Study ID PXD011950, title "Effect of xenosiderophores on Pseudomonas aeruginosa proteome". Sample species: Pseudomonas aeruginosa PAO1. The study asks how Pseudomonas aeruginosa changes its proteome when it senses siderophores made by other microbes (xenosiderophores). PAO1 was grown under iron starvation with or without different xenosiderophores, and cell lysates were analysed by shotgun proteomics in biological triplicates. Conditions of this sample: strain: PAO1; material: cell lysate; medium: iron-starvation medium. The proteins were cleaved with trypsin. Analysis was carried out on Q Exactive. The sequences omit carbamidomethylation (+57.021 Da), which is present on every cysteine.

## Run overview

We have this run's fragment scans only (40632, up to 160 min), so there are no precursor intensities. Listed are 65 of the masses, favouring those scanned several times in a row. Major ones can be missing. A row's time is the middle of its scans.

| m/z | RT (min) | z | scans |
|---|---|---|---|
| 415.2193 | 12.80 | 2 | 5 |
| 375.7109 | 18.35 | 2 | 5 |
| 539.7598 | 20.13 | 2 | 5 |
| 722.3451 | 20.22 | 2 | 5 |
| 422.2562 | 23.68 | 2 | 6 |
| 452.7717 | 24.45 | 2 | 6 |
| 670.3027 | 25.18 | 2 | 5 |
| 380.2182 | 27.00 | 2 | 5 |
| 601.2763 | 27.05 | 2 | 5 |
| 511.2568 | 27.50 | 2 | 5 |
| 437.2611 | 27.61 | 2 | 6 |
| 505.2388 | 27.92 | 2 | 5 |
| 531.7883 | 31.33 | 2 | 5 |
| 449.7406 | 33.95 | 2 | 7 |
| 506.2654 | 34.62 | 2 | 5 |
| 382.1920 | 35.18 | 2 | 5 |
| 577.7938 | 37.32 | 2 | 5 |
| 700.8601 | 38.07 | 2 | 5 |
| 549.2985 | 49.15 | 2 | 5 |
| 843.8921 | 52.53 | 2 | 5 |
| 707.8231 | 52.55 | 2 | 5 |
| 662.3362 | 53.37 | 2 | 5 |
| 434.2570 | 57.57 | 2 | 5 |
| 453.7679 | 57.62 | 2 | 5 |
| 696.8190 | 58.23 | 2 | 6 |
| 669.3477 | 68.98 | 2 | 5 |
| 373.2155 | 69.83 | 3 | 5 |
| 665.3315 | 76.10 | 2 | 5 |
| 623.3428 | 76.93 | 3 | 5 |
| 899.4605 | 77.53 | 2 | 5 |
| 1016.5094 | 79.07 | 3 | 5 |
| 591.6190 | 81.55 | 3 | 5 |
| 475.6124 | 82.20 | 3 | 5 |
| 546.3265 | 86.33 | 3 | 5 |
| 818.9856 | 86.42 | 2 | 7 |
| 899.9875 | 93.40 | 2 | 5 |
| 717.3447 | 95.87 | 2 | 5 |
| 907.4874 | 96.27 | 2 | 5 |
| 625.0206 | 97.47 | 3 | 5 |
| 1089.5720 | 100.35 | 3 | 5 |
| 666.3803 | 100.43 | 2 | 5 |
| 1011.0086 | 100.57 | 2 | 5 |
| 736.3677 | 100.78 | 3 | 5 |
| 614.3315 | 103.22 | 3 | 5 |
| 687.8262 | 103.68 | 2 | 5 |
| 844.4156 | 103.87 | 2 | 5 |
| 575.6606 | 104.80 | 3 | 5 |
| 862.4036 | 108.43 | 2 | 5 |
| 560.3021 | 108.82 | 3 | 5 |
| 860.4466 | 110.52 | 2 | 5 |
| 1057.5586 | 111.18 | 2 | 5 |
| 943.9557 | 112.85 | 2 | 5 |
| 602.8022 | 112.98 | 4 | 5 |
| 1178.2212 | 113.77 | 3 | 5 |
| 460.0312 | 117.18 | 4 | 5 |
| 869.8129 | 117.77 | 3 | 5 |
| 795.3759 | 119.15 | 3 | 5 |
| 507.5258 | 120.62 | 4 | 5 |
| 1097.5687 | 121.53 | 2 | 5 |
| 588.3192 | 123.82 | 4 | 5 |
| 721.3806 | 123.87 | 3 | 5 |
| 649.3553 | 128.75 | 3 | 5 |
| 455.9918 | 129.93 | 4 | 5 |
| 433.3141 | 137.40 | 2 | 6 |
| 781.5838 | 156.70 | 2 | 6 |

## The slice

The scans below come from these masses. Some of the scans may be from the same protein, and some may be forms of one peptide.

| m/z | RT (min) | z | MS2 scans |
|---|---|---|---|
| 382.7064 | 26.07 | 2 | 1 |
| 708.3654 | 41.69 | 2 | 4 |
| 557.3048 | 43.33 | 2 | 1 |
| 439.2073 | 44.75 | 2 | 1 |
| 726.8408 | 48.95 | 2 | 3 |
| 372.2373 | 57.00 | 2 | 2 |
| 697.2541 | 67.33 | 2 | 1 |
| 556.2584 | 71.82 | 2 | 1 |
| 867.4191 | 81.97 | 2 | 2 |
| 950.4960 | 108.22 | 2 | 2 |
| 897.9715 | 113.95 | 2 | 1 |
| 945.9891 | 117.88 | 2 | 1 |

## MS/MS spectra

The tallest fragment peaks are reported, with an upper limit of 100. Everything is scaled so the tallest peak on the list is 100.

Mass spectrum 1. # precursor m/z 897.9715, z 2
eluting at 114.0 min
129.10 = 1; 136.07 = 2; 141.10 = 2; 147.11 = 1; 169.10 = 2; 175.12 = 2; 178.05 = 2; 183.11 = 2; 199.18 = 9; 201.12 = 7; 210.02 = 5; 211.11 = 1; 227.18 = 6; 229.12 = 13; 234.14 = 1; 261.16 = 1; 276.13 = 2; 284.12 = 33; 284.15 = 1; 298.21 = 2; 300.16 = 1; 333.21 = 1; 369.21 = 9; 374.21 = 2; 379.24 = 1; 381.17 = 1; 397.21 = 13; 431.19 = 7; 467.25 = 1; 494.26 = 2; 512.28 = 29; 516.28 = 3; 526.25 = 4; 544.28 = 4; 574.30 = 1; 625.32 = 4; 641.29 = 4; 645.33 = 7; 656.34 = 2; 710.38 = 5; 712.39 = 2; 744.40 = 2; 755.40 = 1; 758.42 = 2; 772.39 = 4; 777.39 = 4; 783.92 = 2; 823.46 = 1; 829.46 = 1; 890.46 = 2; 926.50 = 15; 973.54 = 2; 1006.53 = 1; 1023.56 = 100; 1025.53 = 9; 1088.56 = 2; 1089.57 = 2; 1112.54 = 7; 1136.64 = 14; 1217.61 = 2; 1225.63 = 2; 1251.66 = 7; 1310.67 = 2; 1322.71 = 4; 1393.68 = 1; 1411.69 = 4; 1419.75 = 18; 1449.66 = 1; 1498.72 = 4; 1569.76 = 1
Labelled peaks: 175.12 is y1; 374.21 is y3; 574.30 is y5; 645.33 is y6; 758.42 is y7; 829.46 is y8; 926.50 is y9; 1023.56 is y10; 512.28 is y10++; 1136.64 is y11; 1251.66 is y12; 1322.71 is y13; 1419.75 is y14; 710.38 is y14++; 783.92 is y15++; 229.12 is b2; 544.28 is b5; 772.39 is b7; 1006.53 is y10-NH3; 211.11 is b2-H2O; 641.29 is b6-H2O; 201.12 is a2; 744.40 is a7; 141.10 is int(PA-CO); 169.10 is int(PA); 284.12 is int(PAD); 300.16 is int(ADL); 379.24 is int(LPPA); 397.21 is int(PADL); 431.19 is int(FPAD); 494.26 is int(PADLP)
Leading candidate: EVFPADLPPAIAAEAQR
Probability: 99%
Protein: D-alanine--D-alanine ligase A (ddlA, Q9HWI0)

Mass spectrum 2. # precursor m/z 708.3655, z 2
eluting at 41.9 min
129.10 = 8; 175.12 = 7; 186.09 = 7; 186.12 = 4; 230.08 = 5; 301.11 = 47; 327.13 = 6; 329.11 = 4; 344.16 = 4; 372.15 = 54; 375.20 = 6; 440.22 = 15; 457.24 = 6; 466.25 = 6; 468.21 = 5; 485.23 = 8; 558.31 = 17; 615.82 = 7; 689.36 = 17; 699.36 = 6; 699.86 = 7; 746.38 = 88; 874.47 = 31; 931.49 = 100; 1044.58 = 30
Labelled peaks: 175.12 is y1; 375.20 is y3; 689.36 is y7; 746.38 is y8; 874.47 is y9; 931.49 is y10; 466.25 is y10++; 1044.58 is y11; 558.31 is y12++; 615.82 is y13++; 186.09 is b2; 301.11 is b3; 372.15 is b4; 485.23 is b5; 457.24 is y4-NH3; 468.21 is b5-NH3; 344.16 is a4; 699.36 is p-H2O++; 699.86 is p-NH3++; 186.12 is int(GK); 230.08 is int(ND)
Leading candidate: ANDALGKGGSAVAER
Probability: 99%
Protein: DUF883 domain-containing protein (PA1323, Q9I421)

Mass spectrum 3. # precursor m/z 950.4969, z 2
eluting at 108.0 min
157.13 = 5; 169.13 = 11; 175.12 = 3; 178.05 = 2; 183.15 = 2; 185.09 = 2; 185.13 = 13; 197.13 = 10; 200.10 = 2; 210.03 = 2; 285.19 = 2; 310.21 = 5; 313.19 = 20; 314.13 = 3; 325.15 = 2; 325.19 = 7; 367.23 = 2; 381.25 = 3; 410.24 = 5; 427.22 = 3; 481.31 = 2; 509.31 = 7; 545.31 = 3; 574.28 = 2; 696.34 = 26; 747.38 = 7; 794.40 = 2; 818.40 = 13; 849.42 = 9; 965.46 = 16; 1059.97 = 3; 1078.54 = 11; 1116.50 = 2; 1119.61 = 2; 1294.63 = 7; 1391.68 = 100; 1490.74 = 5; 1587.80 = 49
Labelled peaks: 175.12 is y1; 545.31 is y4; 818.40 is y7; 965.46 is y8; 1078.54 is y9; 1294.63 is y11; 1391.68 is y12; 696.34 is y12++; 1490.74 is y13; 1587.80 is y14; 794.40 is y14++; 185.13 is b2; 313.19 is b3; 410.24 is b4; 509.31 is b5; 849.42 is y15-H2O++; 157.13 is a2; 285.19 is a3; 481.31 is a5; 169.13 is int(PV-CO); 185.09 is int(PS); 197.13 is int(PV); 200.10 is int(AQ); 314.13 is int(PSE); 325.19 is int(QPV); 427.22 is int(PSEL); 574.28 is int(PSELF)
Leading candidate: IAQPVPSELFGSEELQR
Probability: 99%
Protein: Probable peptide deformylase (PA1122, Q9I4L3)

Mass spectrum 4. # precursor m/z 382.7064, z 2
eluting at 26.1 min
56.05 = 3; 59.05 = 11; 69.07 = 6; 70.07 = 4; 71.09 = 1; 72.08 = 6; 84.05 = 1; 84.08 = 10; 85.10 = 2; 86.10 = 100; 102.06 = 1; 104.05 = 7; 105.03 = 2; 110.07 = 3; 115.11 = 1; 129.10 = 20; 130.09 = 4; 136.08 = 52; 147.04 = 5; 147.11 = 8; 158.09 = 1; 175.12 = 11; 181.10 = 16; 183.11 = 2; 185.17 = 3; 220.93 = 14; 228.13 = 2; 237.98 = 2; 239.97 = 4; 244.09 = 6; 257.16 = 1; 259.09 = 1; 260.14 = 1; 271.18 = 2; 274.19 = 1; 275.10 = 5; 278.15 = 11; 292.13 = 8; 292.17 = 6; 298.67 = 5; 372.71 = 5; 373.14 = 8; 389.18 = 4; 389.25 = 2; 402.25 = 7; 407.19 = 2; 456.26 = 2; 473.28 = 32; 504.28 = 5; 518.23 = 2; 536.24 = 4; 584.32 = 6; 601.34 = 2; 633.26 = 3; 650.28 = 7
Labelled peaks: 175.12 is y1; 274.19 is y2; 402.25 is y4; 473.28 is y5; 601.34 is y6; 292.13 is b2; 158.09 is y1-NH3; 257.16 is y2-NH3; 456.26 is y5-NH3; 584.32 is y6-NH3; 275.10 is b2-NH3; 228.13 is int(GAV); 72.08 is immonium V; 84.05 is immonium Q-NH3; 136.08 is immonium Y
Leading candidate: YQAGAVR
Probability: 99%
Protein: D-alanine--D-alanine ligase A (ddlA, Q9HWI0)

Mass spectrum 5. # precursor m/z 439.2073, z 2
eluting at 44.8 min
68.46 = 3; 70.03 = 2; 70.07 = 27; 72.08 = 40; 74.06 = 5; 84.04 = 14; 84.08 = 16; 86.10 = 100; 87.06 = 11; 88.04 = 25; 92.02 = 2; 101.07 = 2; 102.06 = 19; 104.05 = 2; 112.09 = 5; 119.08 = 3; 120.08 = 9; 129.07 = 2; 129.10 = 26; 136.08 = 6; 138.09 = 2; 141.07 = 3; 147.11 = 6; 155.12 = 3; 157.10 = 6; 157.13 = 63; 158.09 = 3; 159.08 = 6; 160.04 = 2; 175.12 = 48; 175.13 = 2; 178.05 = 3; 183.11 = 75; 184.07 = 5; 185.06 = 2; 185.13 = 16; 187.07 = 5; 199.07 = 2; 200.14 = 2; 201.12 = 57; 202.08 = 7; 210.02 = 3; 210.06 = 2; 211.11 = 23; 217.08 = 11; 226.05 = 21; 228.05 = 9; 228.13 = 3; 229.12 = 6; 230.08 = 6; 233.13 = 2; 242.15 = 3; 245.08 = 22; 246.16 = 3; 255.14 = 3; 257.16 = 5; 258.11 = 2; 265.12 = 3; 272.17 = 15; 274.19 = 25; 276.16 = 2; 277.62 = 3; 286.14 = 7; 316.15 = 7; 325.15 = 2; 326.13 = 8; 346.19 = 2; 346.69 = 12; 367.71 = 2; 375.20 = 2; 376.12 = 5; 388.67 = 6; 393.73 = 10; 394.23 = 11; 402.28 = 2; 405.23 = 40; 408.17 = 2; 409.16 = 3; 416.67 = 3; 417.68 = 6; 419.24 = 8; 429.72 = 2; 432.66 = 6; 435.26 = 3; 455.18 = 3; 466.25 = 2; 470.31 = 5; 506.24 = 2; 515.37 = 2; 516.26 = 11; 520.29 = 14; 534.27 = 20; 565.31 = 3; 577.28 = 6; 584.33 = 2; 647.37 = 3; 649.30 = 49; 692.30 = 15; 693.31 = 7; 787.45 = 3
Labelled peaks: 175.12 is y1; 274.19 is y2; 405.23 is y3; 534.27 is y4; 649.30 is y5; 325.15 is y5++; 229.12 is b2; 158.09 is y1-NH3; 257.16 is y2-NH3; 516.26 is y4-H2O; 211.11 is b2-H2O; 326.13 is b3-H2O; 455.18 is b4-H2O; 102.06 is a1; 201.12 is a2; 316.15 is a3; 376.12 is int(DEM); 72.08 is immonium V; 84.04 is immonium E-H2O; 88.04 is immonium D; 104.05 is immonium M; 112.09 is immonium R-NH3
Leading candidate: EVDEMVR
Probability: 90%
Protein: Thioredoxin peroxidase (PA0848, Q9I593)

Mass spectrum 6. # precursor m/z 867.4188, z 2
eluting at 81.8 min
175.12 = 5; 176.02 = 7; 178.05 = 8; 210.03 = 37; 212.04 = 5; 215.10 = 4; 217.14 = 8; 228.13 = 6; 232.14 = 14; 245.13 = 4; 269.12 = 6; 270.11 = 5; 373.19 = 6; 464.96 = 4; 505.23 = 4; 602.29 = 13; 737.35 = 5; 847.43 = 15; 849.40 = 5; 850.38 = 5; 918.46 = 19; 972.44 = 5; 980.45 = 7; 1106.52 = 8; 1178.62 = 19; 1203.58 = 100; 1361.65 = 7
Labelled peaks: 175.12 is y1; 232.14 is y2; 505.23 is y5; 847.43 is y9; 918.46 is y10; 1106.52 is y12; 1203.58 is y13; 602.29 is y13++; 1361.65 is y15; 245.13 is b2; 373.19 is b3; 217.14 is a2
Leading candidate: MLQGTPGMAGATITGDGR
Probability: 99%
Protein: Chemotaxis protein CheA (PA1458, G3XCT6)

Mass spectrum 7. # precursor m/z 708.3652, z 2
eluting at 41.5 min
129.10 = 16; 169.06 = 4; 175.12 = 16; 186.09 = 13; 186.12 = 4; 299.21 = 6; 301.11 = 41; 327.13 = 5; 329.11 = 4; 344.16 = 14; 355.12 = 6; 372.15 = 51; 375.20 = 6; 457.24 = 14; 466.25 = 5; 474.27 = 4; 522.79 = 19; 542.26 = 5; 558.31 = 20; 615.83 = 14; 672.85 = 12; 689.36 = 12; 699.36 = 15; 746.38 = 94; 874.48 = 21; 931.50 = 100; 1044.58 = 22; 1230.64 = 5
Same precursor as scan 2 and at about the same time. Shared peaks include that scan's y7, y8, y9, y10, y10++, y11, y12++ and y13++.
Labelled peaks: 175.12 is y1; 375.20 is y3; 474.27 is y4; 689.36 is y7; 746.38 is y8; 874.48 is y9; 931.50 is y10; 466.25 is y10++; 1044.58 is y11; 522.79 is y11++; 558.31 is y12++; 1230.64 is y13; 615.83 is y13++; 672.85 is y14++; 186.09 is b2; 301.11 is b3; 372.15 is b4; 542.26 is b6; 457.24 is y4-NH3; 169.06 is b2-NH3; 355.12 is b4-NH3; 344.16 is a4; 699.36 is p-H2O++; 186.12 is int(GK); 299.21 is int(LGK)
Leading candidate: ANDALGKGGSAVAER
Probability: 99%
Protein: DUF883 domain-containing protein (PA1323, Q9I421)

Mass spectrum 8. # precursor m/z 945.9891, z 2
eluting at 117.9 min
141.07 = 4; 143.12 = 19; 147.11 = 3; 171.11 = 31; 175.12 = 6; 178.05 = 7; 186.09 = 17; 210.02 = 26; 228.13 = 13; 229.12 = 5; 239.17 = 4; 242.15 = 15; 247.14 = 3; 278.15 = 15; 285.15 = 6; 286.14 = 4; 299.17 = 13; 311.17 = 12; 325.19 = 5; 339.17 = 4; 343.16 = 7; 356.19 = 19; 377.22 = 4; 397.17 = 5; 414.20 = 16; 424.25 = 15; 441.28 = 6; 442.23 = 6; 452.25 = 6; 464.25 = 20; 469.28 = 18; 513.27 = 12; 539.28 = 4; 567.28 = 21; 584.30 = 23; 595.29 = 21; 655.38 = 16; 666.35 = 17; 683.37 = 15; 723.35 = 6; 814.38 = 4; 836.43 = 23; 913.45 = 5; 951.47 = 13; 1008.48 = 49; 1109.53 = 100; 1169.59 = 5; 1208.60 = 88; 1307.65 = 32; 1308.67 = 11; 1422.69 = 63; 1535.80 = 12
Labelled peaks: 147.11 is y1; 278.15 is y2; 377.22 is y3; 464.25 is y4; 595.29 is y5; 723.35 is y6; 836.43 is y7; 951.47 is y8; 1008.48 is y9; 1109.53 is y10; 1208.60 is y11; 1422.69 is y13; 1535.80 is y14; 171.11 is b2; 242.15 is b3; 356.19 is b4; 469.28 is b5; 584.30 is b6; 683.37 is b7; 339.17 is b4-NH3; 452.25 is b5-NH3; 567.28 is b6-NH3; 666.35 is b7-NH3; 143.12 is a2; 441.28 is a5; 655.38 is a7; 186.09 is int(AN); 228.13 is int(NL); 229.12 is int(LD); 285.15 is int(VAN); 286.14 is int(GDL); 299.17 is int(ANL); 343.16 is int(NLD); 414.20 is int(ANLD); 442.23 is int(NLDV)
Leading candidate: AVANLDVVTGDLQMSVMK
Probability: 99%
Protein: Chemotaxis protein CheA (PA1458, G3XCT6)

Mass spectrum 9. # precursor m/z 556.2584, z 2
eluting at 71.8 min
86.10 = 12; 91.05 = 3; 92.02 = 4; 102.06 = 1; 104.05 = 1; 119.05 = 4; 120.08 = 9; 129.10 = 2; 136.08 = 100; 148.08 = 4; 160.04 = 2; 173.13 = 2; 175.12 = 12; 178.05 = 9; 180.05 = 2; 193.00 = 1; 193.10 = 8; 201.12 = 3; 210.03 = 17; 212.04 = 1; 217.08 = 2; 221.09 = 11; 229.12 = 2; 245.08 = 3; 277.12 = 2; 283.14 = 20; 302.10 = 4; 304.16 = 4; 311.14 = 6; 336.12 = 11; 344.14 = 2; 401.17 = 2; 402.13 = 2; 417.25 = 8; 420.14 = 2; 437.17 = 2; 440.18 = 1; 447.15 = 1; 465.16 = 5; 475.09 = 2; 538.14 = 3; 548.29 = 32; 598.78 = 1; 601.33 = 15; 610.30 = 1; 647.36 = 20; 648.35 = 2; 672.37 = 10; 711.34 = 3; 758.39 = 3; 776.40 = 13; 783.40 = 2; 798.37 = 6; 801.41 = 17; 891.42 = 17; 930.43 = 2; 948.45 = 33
Labelled peaks: 175.12 is y1; 304.16 is y2; 417.25 is y3; 548.29 is y4; 647.36 is y5; 776.40 is y6; 891.42 is y7; 948.45 is y8; 221.09 is b2; 336.12 is b3; 465.16 is b4; 758.39 is y6-H2O; 930.43 is y8-H2O; 447.15 is b4-H2O; 193.10 is a2; 437.17 is a4; 201.12 is int(EV-CO); 217.08 is int(DE-CO); 229.12 is int(EV); 245.08 is int(DE); 302.10 is int(GDE); 344.14 is int(DEV); 401.17 is int(GDEV); 86.10 is immonium L/I; 102.06 is immonium E; 104.05 is immonium M; 136.08 is immonium Y
Leading candidate: YGDEVMLER
Probability: 99%
Protein: D-alanine--D-alanine ligase A (ddlA, Q9HWI0)
Likely also present: YFEAPTVER, charge 2, m/z 556.28; its peaks: 311.14 is b2; 440.18 is b3; 601.33 is y5; 672.37 is y6; 801.41 is y7

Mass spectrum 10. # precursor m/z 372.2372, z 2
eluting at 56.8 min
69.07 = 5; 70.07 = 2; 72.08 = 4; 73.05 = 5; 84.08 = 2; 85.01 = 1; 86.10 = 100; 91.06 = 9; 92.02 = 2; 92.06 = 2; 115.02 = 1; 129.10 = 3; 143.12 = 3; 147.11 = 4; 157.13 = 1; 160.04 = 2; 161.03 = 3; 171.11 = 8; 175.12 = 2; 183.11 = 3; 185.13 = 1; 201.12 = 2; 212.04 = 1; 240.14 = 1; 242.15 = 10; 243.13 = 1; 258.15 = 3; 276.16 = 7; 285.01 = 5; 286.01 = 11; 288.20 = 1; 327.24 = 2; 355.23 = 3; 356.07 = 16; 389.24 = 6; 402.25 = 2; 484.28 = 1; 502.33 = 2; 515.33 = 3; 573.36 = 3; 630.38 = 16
Labelled peaks: 147.11 is y1; 276.16 is y2; 389.24 is y3; 502.33 is y4; 573.36 is y5; 630.38 is y6; 171.11 is b2; 242.15 is b3; 355.23 is b4; 129.10 is y1-H2O; 258.15 is y2-H2O; 143.12 is a2; 327.24 is a4; 157.13 is int(AL-CO); 185.13 is int(AL); 243.13 is int(LE); 84.08 is immonium K-NH3; 86.10 is immonium L/I
Leading candidate: IGALLEK
Probability: 90%
Alternatives: LGAIIEK (prob. 10%)
Mass alone cannot separate the I and L versions.
Protein: DUF883 domain-containing protein (PA1323, Q9I421)

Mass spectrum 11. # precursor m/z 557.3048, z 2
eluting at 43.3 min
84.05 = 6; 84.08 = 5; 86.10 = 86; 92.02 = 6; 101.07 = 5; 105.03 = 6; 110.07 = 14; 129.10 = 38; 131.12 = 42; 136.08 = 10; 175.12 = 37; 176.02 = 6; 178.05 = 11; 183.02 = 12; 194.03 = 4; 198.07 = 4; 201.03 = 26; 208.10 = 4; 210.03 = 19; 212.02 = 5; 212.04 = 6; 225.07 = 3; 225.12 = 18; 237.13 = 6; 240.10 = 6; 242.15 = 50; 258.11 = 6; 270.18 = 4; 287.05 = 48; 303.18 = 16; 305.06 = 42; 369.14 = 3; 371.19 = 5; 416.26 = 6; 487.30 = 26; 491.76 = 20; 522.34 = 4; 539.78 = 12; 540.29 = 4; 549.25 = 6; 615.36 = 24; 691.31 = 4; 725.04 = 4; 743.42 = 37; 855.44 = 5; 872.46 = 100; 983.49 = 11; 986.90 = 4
Labelled peaks: 175.12 is y1; 303.18 is y2; 416.26 is y3; 487.30 is y4; 615.36 is y5; 743.42 is y6; 872.46 is y7; 242.15 is b2; 371.19 is b3; 983.49 is y8-NH3; 491.76 is y8-H2O++; 225.12 is b2-NH3; 240.10 is int(QE-H2O); 258.11 is int(QE); 84.05 is immonium E-H2O; 86.10 is immonium L/I; 101.07 is immonium Q
Leading candidate: LQEQQALQR
Probability: 50%
Alternatives: IQEQQALQR (prob. 50%)
Mass alone cannot separate the I and L versions.
Protein: Nuclease SbcCD subunit C (sbcC, Q9HWB8)

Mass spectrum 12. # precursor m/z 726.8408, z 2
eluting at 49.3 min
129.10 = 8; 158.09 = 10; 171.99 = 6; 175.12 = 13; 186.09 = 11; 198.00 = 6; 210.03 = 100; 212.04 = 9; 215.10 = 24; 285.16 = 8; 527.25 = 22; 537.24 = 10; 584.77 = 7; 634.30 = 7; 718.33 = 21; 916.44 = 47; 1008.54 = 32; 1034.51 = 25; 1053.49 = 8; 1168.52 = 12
Labelled peaks: 175.12 is y1; 916.44 is y8; 1053.49 is y9; 527.25 is y9++; 1168.52 is y10; 584.77 is y10++; 634.30 is y11++; 186.09 is b2; 285.16 is b3; 537.24 is b5; 158.09 is a2; 718.33 is p-NH3++; 215.10 is int(VD)
Leading candidate: NAVDHGIESPEER
Probability: 90%
Protein: Chemotaxis protein CheA (PA1458, G3XCT6)

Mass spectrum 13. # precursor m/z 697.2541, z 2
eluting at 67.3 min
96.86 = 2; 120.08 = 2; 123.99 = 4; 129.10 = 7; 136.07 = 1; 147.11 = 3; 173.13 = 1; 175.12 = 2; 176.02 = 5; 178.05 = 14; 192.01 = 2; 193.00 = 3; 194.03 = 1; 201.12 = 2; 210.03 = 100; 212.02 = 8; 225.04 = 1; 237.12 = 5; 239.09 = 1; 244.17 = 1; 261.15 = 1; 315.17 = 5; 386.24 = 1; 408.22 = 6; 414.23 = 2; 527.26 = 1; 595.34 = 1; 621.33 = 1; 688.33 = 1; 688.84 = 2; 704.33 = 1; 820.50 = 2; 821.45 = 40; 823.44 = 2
Labelled peaks: no assignments
Leading candidate: not identified

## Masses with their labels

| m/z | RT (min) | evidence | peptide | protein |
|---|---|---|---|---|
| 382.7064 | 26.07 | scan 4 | YQAGAVR | ddlA |
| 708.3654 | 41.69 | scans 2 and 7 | ANDALGKGGSAVAER | DUF883 domain-containing protein (Q9I421) |
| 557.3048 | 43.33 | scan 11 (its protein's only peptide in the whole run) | LQEQQALQR (I or L uncertain) | sbcC (rests on one peptide) |
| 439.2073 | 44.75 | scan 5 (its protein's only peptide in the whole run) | EVDEMVR | Thioredoxin peroxidase (Q9I593) (rests on one peptide) |
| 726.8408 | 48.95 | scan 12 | NAVDHGIESPEER | Chemotaxis protein CheA (G3XCT6) |
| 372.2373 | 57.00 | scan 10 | IGALLEK | DUF883 domain-containing protein (Q9I421) |
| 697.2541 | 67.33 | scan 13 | no label | - |
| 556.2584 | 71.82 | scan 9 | YGDEVMLER | ddlA |
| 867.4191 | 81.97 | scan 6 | MLQGTPGMAGATITGDGR | Chemotaxis protein CheA (G3XCT6) |
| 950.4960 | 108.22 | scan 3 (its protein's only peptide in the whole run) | IAQPVPSELFGSEELQR | Probable peptide deformylase (Q9I4L3) (rests on one peptide) |
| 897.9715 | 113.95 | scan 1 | EVFPADLPPAIAAEAQR | ddlA |
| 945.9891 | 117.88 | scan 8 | AVANLDVVTGDLQMSVMK | Chemotaxis protein CheA (G3XCT6) |

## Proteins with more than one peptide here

- Scans 1, 4 and 9: 3 peptides of D-alanine--D-alanine ligase A (ddlA, Q9HWI0). These scans cover residues 201-209 and 245-268 of its 346 residues.
- Scans 2, 7 and 10: 2 peptides of DUF883 domain-containing protein (PA1323, Q9I421). These scans cover residues 51-72 of its 110 residues.
- Scans 6, 8 and 12: 3 peptides of Chemotaxis protein CheA (PA1458, G3XCT6). These scans cover residues 409-426, 483-495 and 718-735 of its 753 residues.